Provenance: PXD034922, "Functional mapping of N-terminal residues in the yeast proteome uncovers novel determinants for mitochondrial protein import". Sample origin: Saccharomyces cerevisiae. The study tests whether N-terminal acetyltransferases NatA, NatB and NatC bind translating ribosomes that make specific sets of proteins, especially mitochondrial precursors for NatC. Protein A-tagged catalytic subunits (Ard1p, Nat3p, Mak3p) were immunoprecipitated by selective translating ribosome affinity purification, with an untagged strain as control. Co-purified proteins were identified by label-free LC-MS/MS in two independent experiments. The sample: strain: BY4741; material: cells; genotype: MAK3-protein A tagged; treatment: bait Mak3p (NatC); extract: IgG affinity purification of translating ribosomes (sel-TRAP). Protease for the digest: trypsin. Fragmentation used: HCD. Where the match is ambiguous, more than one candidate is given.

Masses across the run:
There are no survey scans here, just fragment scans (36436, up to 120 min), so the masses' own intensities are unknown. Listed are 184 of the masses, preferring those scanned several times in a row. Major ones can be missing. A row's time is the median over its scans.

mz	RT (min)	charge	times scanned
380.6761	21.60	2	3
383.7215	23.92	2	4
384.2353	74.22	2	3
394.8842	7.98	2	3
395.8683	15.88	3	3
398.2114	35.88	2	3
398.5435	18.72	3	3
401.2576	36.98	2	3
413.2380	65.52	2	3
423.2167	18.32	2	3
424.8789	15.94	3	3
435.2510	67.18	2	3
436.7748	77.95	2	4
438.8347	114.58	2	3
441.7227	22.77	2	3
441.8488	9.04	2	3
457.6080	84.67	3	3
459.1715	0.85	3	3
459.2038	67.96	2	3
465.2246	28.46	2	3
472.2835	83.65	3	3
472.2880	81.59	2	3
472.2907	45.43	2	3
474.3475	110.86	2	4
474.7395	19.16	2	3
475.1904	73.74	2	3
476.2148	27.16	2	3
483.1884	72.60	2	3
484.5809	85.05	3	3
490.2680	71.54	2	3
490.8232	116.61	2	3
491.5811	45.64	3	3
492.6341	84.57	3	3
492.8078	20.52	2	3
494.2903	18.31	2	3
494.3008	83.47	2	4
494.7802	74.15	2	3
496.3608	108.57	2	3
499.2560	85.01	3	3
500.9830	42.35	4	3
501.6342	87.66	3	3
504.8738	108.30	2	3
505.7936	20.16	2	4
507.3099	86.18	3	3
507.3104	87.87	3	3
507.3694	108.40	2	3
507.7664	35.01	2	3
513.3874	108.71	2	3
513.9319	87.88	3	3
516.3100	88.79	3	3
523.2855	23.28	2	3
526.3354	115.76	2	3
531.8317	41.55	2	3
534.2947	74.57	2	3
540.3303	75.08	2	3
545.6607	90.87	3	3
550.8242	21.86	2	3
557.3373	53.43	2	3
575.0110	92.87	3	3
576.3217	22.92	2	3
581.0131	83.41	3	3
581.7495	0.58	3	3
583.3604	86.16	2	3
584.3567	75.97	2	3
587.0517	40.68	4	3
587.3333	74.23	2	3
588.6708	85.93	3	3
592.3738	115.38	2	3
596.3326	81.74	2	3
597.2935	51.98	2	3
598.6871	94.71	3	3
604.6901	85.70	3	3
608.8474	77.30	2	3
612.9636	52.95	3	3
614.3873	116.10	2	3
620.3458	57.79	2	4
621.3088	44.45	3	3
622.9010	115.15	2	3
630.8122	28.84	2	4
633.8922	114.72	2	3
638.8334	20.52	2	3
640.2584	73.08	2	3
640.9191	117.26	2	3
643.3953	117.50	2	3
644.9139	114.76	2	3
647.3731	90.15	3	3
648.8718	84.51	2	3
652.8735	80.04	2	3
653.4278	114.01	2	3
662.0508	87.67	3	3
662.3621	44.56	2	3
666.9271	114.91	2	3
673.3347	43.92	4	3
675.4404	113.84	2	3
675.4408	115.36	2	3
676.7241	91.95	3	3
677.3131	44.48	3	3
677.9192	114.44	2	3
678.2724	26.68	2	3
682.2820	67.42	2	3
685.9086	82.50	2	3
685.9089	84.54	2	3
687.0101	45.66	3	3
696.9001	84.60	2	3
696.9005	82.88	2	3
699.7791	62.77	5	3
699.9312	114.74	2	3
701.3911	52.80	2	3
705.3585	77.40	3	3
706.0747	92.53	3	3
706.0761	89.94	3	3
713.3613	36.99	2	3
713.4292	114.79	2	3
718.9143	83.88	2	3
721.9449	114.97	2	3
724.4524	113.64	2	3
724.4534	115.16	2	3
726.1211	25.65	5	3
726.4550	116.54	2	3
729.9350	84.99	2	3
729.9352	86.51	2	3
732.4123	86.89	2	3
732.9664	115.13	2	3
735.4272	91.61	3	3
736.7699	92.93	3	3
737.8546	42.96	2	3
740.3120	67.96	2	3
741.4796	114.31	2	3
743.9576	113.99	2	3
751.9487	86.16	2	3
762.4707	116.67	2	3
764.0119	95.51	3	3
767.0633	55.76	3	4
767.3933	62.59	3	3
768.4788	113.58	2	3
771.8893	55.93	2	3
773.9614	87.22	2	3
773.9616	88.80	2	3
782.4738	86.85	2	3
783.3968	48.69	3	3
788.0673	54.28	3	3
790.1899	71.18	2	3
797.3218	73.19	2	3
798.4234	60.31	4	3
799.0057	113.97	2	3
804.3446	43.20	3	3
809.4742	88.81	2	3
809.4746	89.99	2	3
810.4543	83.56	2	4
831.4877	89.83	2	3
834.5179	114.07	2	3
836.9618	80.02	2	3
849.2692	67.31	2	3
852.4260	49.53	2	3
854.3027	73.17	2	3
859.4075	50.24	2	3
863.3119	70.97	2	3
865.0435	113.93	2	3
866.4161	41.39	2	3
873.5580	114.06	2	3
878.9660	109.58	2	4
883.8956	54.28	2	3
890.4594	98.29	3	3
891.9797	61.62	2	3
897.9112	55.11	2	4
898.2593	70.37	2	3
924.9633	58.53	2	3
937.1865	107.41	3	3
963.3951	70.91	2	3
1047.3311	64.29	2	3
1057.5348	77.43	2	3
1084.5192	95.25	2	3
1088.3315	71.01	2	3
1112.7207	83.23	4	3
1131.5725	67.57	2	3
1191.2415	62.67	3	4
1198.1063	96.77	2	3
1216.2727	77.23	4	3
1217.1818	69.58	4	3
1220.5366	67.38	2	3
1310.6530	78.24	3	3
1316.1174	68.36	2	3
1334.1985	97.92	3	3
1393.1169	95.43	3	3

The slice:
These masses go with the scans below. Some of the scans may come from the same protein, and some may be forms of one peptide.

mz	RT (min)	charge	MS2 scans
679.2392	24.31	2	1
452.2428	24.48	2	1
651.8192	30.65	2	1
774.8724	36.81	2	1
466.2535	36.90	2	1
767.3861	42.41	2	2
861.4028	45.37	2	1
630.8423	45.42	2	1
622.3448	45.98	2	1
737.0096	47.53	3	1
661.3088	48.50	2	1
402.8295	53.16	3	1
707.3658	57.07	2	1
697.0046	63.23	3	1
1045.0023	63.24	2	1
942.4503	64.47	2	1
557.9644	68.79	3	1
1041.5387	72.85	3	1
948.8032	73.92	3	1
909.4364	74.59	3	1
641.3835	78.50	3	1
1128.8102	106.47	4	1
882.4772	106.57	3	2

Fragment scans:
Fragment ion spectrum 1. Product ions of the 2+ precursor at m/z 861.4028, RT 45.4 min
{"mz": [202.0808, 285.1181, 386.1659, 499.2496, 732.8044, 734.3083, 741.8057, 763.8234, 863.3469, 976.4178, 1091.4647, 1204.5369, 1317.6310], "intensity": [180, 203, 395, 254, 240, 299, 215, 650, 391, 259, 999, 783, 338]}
Proposed peptide: NSTTIIDLESGDEGNR with an M+1 precursor (confidence 0.90)
Protein: ATP-dependent DNA helicase RRM3 (RRM3, P38766)
Fragment assignments: 734.3083 = y7+, 863.3469 = y8+, 976.4178 = y9+, 1091.4647 = y10+, 1204.5369 = y11+, 1317.6310 = y12+, 202.0808 = b2+, 285.1181 = b3-H2O+, 386.1659 = b4-H2O+, 499.2496 = b5-H2O+

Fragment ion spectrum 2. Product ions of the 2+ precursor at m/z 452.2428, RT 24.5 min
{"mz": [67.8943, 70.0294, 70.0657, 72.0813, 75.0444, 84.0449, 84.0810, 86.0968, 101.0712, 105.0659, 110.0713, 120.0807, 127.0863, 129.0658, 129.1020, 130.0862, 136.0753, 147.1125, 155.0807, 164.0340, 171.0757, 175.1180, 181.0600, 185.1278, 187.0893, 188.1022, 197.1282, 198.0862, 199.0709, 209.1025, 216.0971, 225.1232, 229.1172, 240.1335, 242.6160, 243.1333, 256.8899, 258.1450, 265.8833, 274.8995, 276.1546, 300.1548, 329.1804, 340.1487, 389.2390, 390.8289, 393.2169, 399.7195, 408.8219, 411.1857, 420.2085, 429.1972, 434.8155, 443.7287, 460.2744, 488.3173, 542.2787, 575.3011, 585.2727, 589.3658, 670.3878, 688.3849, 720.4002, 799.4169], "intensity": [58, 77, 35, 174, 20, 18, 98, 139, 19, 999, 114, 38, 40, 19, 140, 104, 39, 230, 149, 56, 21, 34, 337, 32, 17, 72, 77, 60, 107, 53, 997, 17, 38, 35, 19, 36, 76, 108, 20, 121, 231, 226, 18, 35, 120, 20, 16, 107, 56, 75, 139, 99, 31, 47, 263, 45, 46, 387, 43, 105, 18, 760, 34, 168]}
Proposed peptide: SQIDALEK (confidence 0.99)
Protein: UBP3-associated protein BRE5 (BRE5, P53741)
Fragment assignments: 147.1125 = y1+, 276.1546 = y2+, 389.2390 = y3+, 460.2744 = y4+, 575.3011 = y5+, 688.3849 = y6+, 216.0971 = b2+, 329.1804 = b3+, 129.1020 = y1-H2O+, 130.0862 = y1-NH3+, 258.1450 = y2-H2O+, 799.4169 = y7-NH3+, 399.7195 = y7-H2O++, 198.0862 = b2-H2O+, 199.0709 = b2-NH3+, 188.1022 = a2+, 443.7287 = precursor-NH3++, 185.1278 = internal AL, 225.1232 = internal LE-H2O, 229.1172 = internal ID, 243.1333 = internal LE, 300.1548 = internal IDA, 429.1972 = internal DALE, 84.0449 = imm(E-H2O), 84.0810 = imm(K-NH3), 86.0968 = imm(L/I), 101.0712 = imm(Q)

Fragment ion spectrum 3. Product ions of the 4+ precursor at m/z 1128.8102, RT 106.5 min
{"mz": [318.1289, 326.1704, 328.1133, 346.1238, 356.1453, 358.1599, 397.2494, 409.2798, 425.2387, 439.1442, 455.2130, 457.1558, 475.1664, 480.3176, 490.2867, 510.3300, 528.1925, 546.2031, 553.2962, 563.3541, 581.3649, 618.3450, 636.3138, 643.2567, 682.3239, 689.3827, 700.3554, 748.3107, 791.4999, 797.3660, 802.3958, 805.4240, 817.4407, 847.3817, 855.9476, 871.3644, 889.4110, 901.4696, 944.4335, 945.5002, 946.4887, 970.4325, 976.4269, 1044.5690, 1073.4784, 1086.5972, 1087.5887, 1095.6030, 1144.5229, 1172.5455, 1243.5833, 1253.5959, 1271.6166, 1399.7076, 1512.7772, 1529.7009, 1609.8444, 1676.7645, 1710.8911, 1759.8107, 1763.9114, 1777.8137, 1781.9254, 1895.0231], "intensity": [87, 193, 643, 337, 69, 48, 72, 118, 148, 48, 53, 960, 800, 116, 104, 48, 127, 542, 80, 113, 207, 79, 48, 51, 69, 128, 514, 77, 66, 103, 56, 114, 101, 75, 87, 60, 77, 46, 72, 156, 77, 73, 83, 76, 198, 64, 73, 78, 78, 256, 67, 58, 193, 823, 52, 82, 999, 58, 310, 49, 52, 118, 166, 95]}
Proposed peptide: [Acetyl]-SDTEAPVEVQEDFEVVEEFTPVVLATPIPEEVQQAQTEIK (confidence 0.90)
Protein: Small ribosomal subunit protein uS7 (RPS5, P26783)
Fragment assignments: 490.2867 = y4+, 618.3450 = y5+, 689.3827 = y6+, 817.4407 = y7+, 945.5002 = y8+, 1044.5690 = y9+, 1399.7076 = y12+, 700.3554 = y12++, 1512.7772 = y13+, 1609.8444 = y14+, 805.4240 = y14++, 1710.8911 = y15+, 855.9476 = y15++, 1781.9254 = y16+, 1895.0231 = y17+, 1095.6030 = y20++, 346.1238 = b3+, 475.1664 = b4+, 546.2031 = b5+, 643.2567 = b6+, 871.3644 = b8+, 970.4325 = b9+, 1763.9114 = y16-H2O+, 1086.5972 = y20-H2O++, 328.1133 = b3-H2O+, 457.1558 = b4-H2O+, 528.1925 = b5-H2O+, 318.1289 = a3+, 326.1704 = internal PVE, 356.1453 = internal PEE, 358.1599 = internal VEE, 409.2798 = internal PVVL, 425.2387 = internal PVEV, 455.2130 = internal PEEV, 480.3176 = internal PVVLA, 553.2962 = internal PVEVQ, 581.3649 = internal PVVLAT

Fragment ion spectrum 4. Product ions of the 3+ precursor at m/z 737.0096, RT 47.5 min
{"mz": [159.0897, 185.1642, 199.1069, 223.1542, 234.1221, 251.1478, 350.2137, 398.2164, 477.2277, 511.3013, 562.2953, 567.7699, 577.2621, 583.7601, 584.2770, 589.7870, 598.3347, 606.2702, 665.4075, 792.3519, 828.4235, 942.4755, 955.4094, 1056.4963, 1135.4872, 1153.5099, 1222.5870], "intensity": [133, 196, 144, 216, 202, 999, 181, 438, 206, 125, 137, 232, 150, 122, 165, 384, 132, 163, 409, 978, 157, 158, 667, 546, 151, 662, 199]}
Proposed peptide: LHFLSTENNPTYWENSEK (confidence 0.99)
Protein: E3 ubiquitin-protein ligase HUL5 (HUL5, P53119)
Fragment assignments: 477.2277 = y4+, 606.2702 = y5+, 792.3519 = y6+, 955.4094 = y7+, 1153.5099 = y9+, 577.2621 = y9++, 251.1478 = b2+, 398.2164 = b3+, 511.3013 = b4+, 598.3347 = b5+, 828.4235 = b7+, 942.4755 = b8+, 1056.4963 = b9+, 1135.4872 = y9-H2O+, 223.1542 = a2+, 199.1069 = internal PT, 159.0897 = imm(W)

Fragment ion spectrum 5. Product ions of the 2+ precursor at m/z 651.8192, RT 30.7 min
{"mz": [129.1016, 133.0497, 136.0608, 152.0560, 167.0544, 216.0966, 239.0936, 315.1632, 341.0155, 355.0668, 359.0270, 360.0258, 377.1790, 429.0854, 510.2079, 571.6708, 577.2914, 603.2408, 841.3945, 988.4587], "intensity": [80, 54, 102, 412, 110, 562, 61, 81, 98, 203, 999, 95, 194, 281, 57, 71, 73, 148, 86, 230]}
Proposed peptide: TNVFYTGSAGTGK (confidence 0.90)
Protein: ATP-dependent DNA helicase RRM3 (RRM3, P38766)
Fragment assignments: 577.2914 = y7+, 841.3945 = y9+, 988.4587 = y10+, 216.0966 = b2+, 315.1632 = b3+, 129.1016 = y1-H2O+

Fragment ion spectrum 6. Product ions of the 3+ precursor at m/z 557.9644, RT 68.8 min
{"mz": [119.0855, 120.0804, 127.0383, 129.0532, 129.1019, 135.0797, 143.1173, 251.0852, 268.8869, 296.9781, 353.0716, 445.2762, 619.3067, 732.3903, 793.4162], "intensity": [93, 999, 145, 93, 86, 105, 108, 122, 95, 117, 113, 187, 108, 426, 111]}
Proposed peptide: KDVFELFNSFGQLK (confidence 0.90)
Protein: Multiple RNA-binding domain-containing protein 1 (MRD1, Q06106)
Fragment assignments: 445.2762 = y4+, 793.4162 = y7+, 619.3067 = b5+, 732.3903 = b6+, 129.1019 = y1-H2O+, 120.0804 = imm(F)

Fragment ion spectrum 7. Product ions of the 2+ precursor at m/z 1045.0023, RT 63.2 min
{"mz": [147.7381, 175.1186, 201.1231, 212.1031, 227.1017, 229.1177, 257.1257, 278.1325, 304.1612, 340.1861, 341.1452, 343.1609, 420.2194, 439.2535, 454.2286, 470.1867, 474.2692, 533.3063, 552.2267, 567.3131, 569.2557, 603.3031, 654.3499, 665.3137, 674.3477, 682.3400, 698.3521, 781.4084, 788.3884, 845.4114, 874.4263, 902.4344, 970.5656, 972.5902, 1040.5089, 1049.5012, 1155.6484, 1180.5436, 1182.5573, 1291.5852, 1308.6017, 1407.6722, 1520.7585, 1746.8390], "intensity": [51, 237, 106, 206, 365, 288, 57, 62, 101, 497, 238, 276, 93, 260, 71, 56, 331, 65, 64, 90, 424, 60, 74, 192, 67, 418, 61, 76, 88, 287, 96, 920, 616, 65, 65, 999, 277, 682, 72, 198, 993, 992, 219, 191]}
Proposed peptide: VENPEIVQMFGGNAEGLER (confidence 0.99)
Protein: 1,3-beta-glucan synthase component FKS1 (FKS1, P38631)
Fragment assignments: 175.1186 = y1+, 304.1612 = y2+, 474.2692 = y4+, 603.3031 = y5+, 674.3477 = y6+, 788.3884 = y7+, 845.4114 = y8+, 902.4344 = y9+, 1049.5012 = y10+, 1180.5436 = y11+, 1308.6017 = y12+, 1407.6722 = y13+, 1520.7585 = y14+, 1746.8390 = y16+, 229.1177 = b2+, 343.1609 = b3+, 569.2557 = b5+, 682.3400 = b6+, 781.4084 = b7+, 1040.5089 = b9+, 1291.5852 = y12-NH3+, 552.2267 = b5-NH3+, 665.3137 = b6-NH3+, 201.1231 = a2+, 654.3499 = a6+, 212.1031 = internal NP, 227.1017 = internal PE, 340.1861 = internal PEI, 341.1452 = internal ENP, 439.2535 = internal PEIV, 454.2286 = internal NPEI, 470.1867 = internal ENPE, 567.3131 = internal PEIVQ, 698.3521 = internal PEIVQM

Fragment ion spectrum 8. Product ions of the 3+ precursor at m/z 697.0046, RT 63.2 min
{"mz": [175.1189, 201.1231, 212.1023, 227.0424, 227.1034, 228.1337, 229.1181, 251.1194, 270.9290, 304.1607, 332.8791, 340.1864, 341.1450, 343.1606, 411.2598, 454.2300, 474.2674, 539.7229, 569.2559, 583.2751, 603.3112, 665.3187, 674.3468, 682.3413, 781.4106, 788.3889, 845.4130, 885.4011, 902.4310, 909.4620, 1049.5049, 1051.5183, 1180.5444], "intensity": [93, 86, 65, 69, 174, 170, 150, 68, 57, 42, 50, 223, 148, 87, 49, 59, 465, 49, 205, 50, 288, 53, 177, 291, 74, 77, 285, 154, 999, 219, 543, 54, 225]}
Same neutral mass as scan 7, at another charge and at about the same time. The peaks in common include scan 7's y4+, y5+, y6+, y7+, y8+, y9+, y10+ and y11+.
Proposed peptide: VENPEIVQMFGGNAEGLER (confidence 0.99)
Protein: 1,3-beta-glucan synthase component FKS1 (FKS1, P38631)
Fragment assignments: 175.1189 = y1+, 304.1607 = y2+, 474.2674 = y4+, 603.3112 = y5+, 674.3468 = y6+, 788.3889 = y7+, 845.4130 = y8+, 902.4310 = y9+, 1049.5049 = y10+, 1180.5444 = y11+, 229.1181 = b2+, 343.1606 = b3+, 569.2559 = b5+, 682.3413 = b6+, 781.4106 = b7+, 909.4620 = b8+, 885.4011 = y9-NH3+, 665.3187 = b6-NH3+, 201.1231 = a2+, 212.1023 = internal NP, 227.1034 = internal PE, 228.1337 = internal VQ, 340.1864 = internal PEI, 341.1450 = internal ENP, 454.2300 = internal NPEI

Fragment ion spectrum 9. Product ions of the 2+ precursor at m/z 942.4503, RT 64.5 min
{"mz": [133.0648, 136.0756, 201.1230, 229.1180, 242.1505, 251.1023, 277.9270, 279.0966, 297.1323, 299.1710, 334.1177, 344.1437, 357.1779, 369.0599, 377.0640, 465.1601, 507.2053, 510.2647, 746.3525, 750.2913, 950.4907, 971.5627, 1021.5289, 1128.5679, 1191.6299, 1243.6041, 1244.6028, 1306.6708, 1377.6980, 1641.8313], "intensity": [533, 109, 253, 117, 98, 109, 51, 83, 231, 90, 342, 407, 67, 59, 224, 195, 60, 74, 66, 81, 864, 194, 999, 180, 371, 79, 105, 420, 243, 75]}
Proposed peptide: DIDYADGIAPTELYATR (confidence 0.99)
Protein: ATP-dependent DNA helicase RRM3 (RRM3, P38766)
Fragment assignments: 510.2647 = y4+, 950.4907 = y8+, 1021.5289 = y9+, 1191.6299 = y11+, 1306.6708 = y12+, 1377.6980 = y13+, 229.1180 = b2+, 344.1437 = b3+, 507.2053 = b4+, 750.2913 = b7+, 201.1230 = a2+, 242.1505 = internal GIA, 251.1023 = internal DY-CO, 279.0966 = internal DY, 357.1779 = internal ADGI, 465.1601 = internal DYAD, 136.0756 = imm(Y)

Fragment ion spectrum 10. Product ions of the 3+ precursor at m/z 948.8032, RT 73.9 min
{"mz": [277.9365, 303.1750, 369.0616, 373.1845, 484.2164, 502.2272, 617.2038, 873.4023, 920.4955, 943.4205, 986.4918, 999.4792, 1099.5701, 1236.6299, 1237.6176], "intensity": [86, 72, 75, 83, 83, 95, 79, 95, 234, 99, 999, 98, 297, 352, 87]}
Proposed peptide: FN[Ammonia-loss]KEQQNAFYEILHLPNLTEEQR (confidence 0.30) / something unlisted (confidence 0.70)
Protein: Immunoglobulin G-binding protein A (spa, P38507, Staphylococcus aureus), a common contaminant, if the peptide is right
Fragment assignments: 303.1750 = y2+, 986.4918 = y8+, 1099.5701 = y9+, 1236.6299 = y10+, 373.1845 = b3+, 502.2272 = b4+, 943.4205 = b8+, 873.4023 = b14++, 484.2164 = b4-H2O+

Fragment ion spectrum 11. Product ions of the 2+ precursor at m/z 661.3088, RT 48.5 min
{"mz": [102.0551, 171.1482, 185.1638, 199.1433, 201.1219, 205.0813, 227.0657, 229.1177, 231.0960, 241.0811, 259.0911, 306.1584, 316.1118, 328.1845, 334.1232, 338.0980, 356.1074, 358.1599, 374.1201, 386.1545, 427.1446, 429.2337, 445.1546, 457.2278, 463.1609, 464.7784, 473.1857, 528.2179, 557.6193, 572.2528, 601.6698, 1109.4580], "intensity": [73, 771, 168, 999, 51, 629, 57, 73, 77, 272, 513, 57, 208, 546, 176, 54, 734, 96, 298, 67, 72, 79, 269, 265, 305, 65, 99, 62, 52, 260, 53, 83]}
Proposed peptide: IVDDEVVMDMR (confidence 0.90)
Protein: ATP-dependent DNA helicase RRM3 (RRM3, P38766)
Fragment assignments: 306.1584 = y2+, 1109.4580 = y9+, 328.1845 = b3+, 572.2528 = b5+, 185.1638 = a2+, 102.0551 = imm(E)

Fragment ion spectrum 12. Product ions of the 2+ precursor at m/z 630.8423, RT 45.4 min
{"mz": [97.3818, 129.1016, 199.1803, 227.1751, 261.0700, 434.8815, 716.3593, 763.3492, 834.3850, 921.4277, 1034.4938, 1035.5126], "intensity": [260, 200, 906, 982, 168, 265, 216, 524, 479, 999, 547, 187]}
Proposed peptide: LLLSASDDGTLR (confidence 0.90)
Protein: SIR4-interacting protein SIF2 (SIF2, P38262)
Fragment assignments: 763.3492 = y7+, 834.3850 = y8+, 921.4277 = y9+, 1034.4938 = y10+, 227.1751 = b2+, 199.1803 = a2+

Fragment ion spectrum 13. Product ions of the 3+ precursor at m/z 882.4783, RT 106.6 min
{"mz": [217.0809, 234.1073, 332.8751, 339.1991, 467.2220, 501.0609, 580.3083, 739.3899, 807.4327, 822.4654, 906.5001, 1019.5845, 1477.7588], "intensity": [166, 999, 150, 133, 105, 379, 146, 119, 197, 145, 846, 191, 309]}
Proposed peptide: HTLDIINVLTDQNPIQVVVDAITN (confidence 0.90)
Protein: Small ribosomal subunit protein uS7 (RPS5, P26783)
Fragment assignments: 234.1073 = y2+, 467.2220 = b4+, 580.3083 = b5+, 807.4327 = b7+, 906.5001 = b8+, 1019.5845 = b9+, 1477.7588 = b13+, 739.3899 = b13++, 217.0809 = y2-NH3+, 339.1991 = internal PIQ

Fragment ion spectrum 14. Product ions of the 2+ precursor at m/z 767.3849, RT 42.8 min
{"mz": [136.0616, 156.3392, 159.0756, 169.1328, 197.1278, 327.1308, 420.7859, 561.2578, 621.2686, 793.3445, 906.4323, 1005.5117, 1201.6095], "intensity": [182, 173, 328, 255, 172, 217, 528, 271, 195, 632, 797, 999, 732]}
Proposed peptide: SASSPVVLTMEQER (confidence 0.90)
Protein: ATP-dependent DNA helicase RRM3 (RRM3, P38766)
Fragment assignments: 561.2578 = y4+, 793.3445 = y6+, 906.4323 = y7+, 1005.5117 = y8+, 1201.6095 = y10+, 159.0756 = b2+, 169.1328 = internal PV-CO, 197.1278 = internal PV

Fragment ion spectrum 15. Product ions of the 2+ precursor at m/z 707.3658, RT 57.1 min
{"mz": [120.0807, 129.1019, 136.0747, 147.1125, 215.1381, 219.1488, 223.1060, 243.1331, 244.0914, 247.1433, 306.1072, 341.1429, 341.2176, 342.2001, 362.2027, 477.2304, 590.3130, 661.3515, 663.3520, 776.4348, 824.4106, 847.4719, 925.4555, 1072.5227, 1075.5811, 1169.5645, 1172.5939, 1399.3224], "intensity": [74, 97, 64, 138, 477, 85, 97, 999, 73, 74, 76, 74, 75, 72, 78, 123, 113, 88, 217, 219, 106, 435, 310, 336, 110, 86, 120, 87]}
Proposed peptide: IEVFTYALDNTK (confidence 0.99)
Protein: Serine/threonine-protein kinase TOR1 (TOR1, P35169)
Fragment assignments: 147.1125 = y1+, 362.2027 = y3+, 477.2304 = y4+, 661.3515 = y6+, 925.4555 = y8+, 1072.5227 = y9+, 243.1331 = b2+, 342.2001 = b3+, 590.3130 = b5+, 824.4106 = b7+, 129.1019 = y1-H2O+, 215.1381 = a2+, 219.1488 = internal VF-CO, 247.1433 = internal VF, 120.0807 = imm(F), 136.0747 = imm(Y)

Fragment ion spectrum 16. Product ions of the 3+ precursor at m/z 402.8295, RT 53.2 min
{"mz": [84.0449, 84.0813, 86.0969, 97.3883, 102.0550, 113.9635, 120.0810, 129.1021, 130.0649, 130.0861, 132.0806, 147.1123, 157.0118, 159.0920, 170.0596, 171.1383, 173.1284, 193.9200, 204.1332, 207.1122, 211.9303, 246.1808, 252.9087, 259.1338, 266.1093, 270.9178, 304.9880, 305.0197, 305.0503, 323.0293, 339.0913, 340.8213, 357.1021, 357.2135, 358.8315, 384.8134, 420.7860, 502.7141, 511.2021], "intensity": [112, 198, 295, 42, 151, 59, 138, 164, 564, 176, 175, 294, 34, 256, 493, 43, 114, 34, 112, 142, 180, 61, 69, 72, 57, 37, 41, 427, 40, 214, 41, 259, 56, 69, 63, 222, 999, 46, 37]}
Proposed peptide: no peptide assigned

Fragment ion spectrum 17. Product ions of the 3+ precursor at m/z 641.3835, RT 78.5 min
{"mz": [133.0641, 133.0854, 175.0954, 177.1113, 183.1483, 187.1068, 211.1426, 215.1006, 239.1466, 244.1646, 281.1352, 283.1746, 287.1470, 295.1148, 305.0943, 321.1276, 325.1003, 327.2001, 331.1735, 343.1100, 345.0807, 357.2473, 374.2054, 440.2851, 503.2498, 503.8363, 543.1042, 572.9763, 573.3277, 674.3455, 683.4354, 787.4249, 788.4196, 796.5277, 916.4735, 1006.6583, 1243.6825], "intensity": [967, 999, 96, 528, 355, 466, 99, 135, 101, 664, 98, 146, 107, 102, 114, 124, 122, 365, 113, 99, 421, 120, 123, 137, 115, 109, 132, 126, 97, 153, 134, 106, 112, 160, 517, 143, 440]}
Proposed peptide: DVAKPYIEPLLNVLLPK (confidence 0.99)
Protein: Serine/threonine-protein kinase TOR1 (TOR1, P35169)
Fragment assignments: 244.1646 = y2+, 357.2473 = y3+, 683.4354 = y6+, 796.5277 = y7+, 1006.6583 = y9+, 503.8363 = y9++, 215.1006 = b2+, 674.3455 = b6+, 787.4249 = b7+, 916.4735 = b8+, 187.1068 = a2+, 327.2001 = internal LNV, 374.2054 = internal PYI, 440.2851 = internal LLNV, 503.2498 = internal PYIE

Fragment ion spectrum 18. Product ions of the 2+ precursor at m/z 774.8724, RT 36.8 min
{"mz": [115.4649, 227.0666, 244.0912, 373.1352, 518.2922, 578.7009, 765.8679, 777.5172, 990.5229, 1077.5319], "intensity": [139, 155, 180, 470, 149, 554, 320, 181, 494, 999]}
Proposed peptide: QDEVSTEELGNVTK (confidence 0.90)
Protein: UBP3-associated protein BRE5 (BRE5, P53741)
Fragment assignments: 518.2922 = y5+, 990.5229 = y9+, 1077.5319 = y10+, 244.0912 = b2+, 373.1352 = b3+, 227.0666 = b2-NH3+, 765.8679 = precursor-H2O++

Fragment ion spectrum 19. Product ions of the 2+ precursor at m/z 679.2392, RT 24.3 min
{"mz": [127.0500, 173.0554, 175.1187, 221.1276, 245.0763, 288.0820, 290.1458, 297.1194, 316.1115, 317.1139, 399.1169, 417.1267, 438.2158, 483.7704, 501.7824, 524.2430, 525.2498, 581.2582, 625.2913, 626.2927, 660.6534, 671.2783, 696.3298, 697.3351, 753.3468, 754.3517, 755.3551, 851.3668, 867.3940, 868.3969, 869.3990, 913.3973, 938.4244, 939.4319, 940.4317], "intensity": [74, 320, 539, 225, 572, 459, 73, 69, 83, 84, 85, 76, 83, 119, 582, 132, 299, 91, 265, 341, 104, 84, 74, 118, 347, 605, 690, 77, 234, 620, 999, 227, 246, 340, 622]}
Proposed peptide: no confident match

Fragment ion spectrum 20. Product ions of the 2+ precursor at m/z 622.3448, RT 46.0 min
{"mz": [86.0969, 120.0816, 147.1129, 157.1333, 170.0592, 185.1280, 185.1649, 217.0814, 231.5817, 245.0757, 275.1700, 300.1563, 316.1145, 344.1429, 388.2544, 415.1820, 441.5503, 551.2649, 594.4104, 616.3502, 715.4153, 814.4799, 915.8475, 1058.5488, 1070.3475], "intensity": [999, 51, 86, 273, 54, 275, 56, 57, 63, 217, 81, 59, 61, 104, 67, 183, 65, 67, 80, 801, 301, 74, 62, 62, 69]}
Proposed peptide: IADEVVPMIQK with an M+1 precursor (confidence 0.99)
Protein: Inner kinetochore subunit MHF2 (MHF2, Q3E829)
Fragment assignments: 147.1129 = y1+, 275.1700 = y2+, 388.2544 = y3+, 616.3502 = y5+, 715.4153 = y6+, 814.4799 = y7+, 1058.5488 = y9+, 185.1280 = b2+, 300.1563 = b3+, 157.1333 = a2+, 217.0814 = internal DE-CO, 245.0757 = internal DE, 316.1145 = internal ADE, 344.1429 = internal DEV, 415.1820 = internal ADEV, 86.0969 = imm(L/I)

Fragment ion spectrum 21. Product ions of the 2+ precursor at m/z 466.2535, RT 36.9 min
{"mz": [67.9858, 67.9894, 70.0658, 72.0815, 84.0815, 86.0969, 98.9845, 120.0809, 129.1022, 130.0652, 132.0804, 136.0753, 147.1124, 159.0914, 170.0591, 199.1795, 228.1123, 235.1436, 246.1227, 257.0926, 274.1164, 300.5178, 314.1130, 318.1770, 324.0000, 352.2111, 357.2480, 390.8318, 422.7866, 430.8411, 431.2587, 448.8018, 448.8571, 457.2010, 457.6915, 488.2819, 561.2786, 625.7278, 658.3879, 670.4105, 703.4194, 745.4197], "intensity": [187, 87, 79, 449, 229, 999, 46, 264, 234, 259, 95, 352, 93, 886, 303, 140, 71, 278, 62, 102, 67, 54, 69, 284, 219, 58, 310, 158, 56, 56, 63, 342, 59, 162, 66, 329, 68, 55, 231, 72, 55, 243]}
Proposed peptide: WSGIGIGNK (confidence 0.99)
Protein: ATP-dependent DNA helicase RRM3 (RRM3, P38766)
Fragment assignments: 147.1124 = y1+, 318.1770 = y3+, 431.2587 = y4+, 488.2819 = y5+, 658.3879 = y7+, 745.4197 = y8+, 274.1164 = b2+, 129.1022 = y1-H2O+, 246.1227 = a2+, 84.0815 = imm(K-NH3), 86.0969 = imm(L/I), 159.0914 = imm(W)

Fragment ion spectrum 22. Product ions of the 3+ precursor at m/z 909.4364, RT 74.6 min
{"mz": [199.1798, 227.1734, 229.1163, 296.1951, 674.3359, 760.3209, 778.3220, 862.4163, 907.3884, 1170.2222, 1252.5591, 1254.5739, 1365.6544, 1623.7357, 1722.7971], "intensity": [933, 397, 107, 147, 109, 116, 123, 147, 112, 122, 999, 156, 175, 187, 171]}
Proposed peptide: LISAFDDLEVEELPTFHDYDMVK (confidence 0.90)
Protein: Exosome complex component RRP42 (RRP42, Q12277)
Fragment assignments: 907.3884 = y7+, 1252.5591 = y10+, 1365.6544 = y11+, 1623.7357 = y13+, 1722.7971 = y14+, 227.1734 = b2+, 674.3359 = y11-H2O++, 296.1951 = b3-H2O+, 199.1798 = a2+, 229.1163 = internal DL

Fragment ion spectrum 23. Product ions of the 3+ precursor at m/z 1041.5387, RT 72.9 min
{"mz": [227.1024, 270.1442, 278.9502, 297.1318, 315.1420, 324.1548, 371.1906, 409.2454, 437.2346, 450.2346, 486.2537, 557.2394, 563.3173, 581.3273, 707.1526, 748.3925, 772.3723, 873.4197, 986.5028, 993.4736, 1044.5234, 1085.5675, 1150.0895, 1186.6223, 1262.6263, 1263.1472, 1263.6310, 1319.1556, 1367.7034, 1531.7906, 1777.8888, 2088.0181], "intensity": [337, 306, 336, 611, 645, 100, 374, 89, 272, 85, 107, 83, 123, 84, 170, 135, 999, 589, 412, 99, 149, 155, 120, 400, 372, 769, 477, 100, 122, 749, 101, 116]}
Proposed peptide: SLSTPIPEPLPVDNMPTFTVLTPHYAER (confidence 0.90)
Protein: 1,3-beta-glucan synthase component FKS1 (FKS1, P38631) (or a close relative)
Fragment assignments: 772.3723 = y6+, 873.4197 = y7+, 986.5028 = y8+, 1085.5675 = y9+, 1186.6223 = y10+, 1531.7906 = y13+, 2088.0181 = y18+, 1044.5234 = y18++, 1262.6263 = y22++, 1319.1556 = y23++, 1367.7034 = y24++, 486.2537 = b5+, 270.1442 = b3-H2O+, 371.1906 = b4-H2O+, 581.3273 = b6-H2O+, 227.1024 = internal PE, 324.1548 = internal PEP, 409.2454 = internal TPIP, 557.2394 = internal PVDNM

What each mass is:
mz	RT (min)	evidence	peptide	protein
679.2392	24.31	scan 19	unknown	-
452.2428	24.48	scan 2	SQIDALEK	BRE5
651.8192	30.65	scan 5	TNVFYTGSAGTGK	RRM3
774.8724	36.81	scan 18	QDEVSTEELGNVTK	BRE5
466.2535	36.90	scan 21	WSGIGIGNK	RRM3
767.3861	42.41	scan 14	SASSPVVLTMEQER	RRM3
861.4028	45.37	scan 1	NSTTIIDLESGDEGNR with an M+1 precursor	RRM3
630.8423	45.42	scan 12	LLLSASDDGTLR	SIF2
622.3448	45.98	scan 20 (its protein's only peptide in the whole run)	IADEVVPMIQK with an M+1 precursor	MHF2 (rests on one peptide)
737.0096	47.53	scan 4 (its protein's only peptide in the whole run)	LHFLSTENNPTYWENSEK	HUL5 (rests on one peptide)
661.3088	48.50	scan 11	IVDDEVVMDMR	RRM3
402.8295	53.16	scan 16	unknown	-
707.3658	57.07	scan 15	IEVFTYALDNTK	TOR1
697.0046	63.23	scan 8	VENPEIVQMFGGNAEGLER	FKS1
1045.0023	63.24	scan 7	VENPEIVQMFGGNAEGLER	FKS1
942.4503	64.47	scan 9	DIDYADGIAPTELYATR	RRM3
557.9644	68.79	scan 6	KDVFELFNSFGQLK	MRD1
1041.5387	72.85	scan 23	SLSTPIPEPLPVDNMPTFTVLTPHYAER	FKS1 (or a close relative)
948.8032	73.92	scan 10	FN[Ammonia-loss]KEQQNAFYEILHLPNLTEEQR (only a guess)	spa of Staphylococcus aureus, a contaminant, if the peptide is right
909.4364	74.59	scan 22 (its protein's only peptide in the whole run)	LISAFDDLEVEELPTFHDYDMVK	RRP42 (rests on one peptide)
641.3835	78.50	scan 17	DVAKPYIEPLLNVLLPK	TOR1
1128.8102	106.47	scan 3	[Acetyl]-SDTEAPVEVQEDFEVVEEFTPVVLATPIPEEVQQAQTEIK	RPS5
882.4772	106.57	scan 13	HTLDIINVLTDQNPIQVVVDAITN	RPS5

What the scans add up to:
- Scans 1, 5, 9, 11, 14 and 21: 6 peptides of ATP-dependent DNA helicase RRM3 (RRM3, P38766). These scans cover residues 55-70, 225-238, 248-260, 301-309, 446-462 and 552-562 of its 723 residues.
- Scans 2 and 18: 2 peptides of UBP3-associated protein BRE5 (BRE5, P53741). These scans cover residues 248-261 and 463-470 of its 515 residues.
- Scans 3 and 13: 2 peptides of Small ribosomal subunit protein uS7 (RPS5, P26783). These scans cover residues 2-41 and 116-139 of its 225 residues.
- Scans 7, 8 and 23: 2 peptides of 1,3-beta-glucan synthase component FKS1 (FKS1, P38631). These scans cover residues 825-852 and 970-988 of its 1876 residues. 1 of the peptides could also come from a close relative.
- Scans 15 and 17: 2 peptides of Serine/threonine-protein kinase TOR1 (TOR1, P35169). These scans cover residues 743-759 and 2221-2232 of its 2470 residues.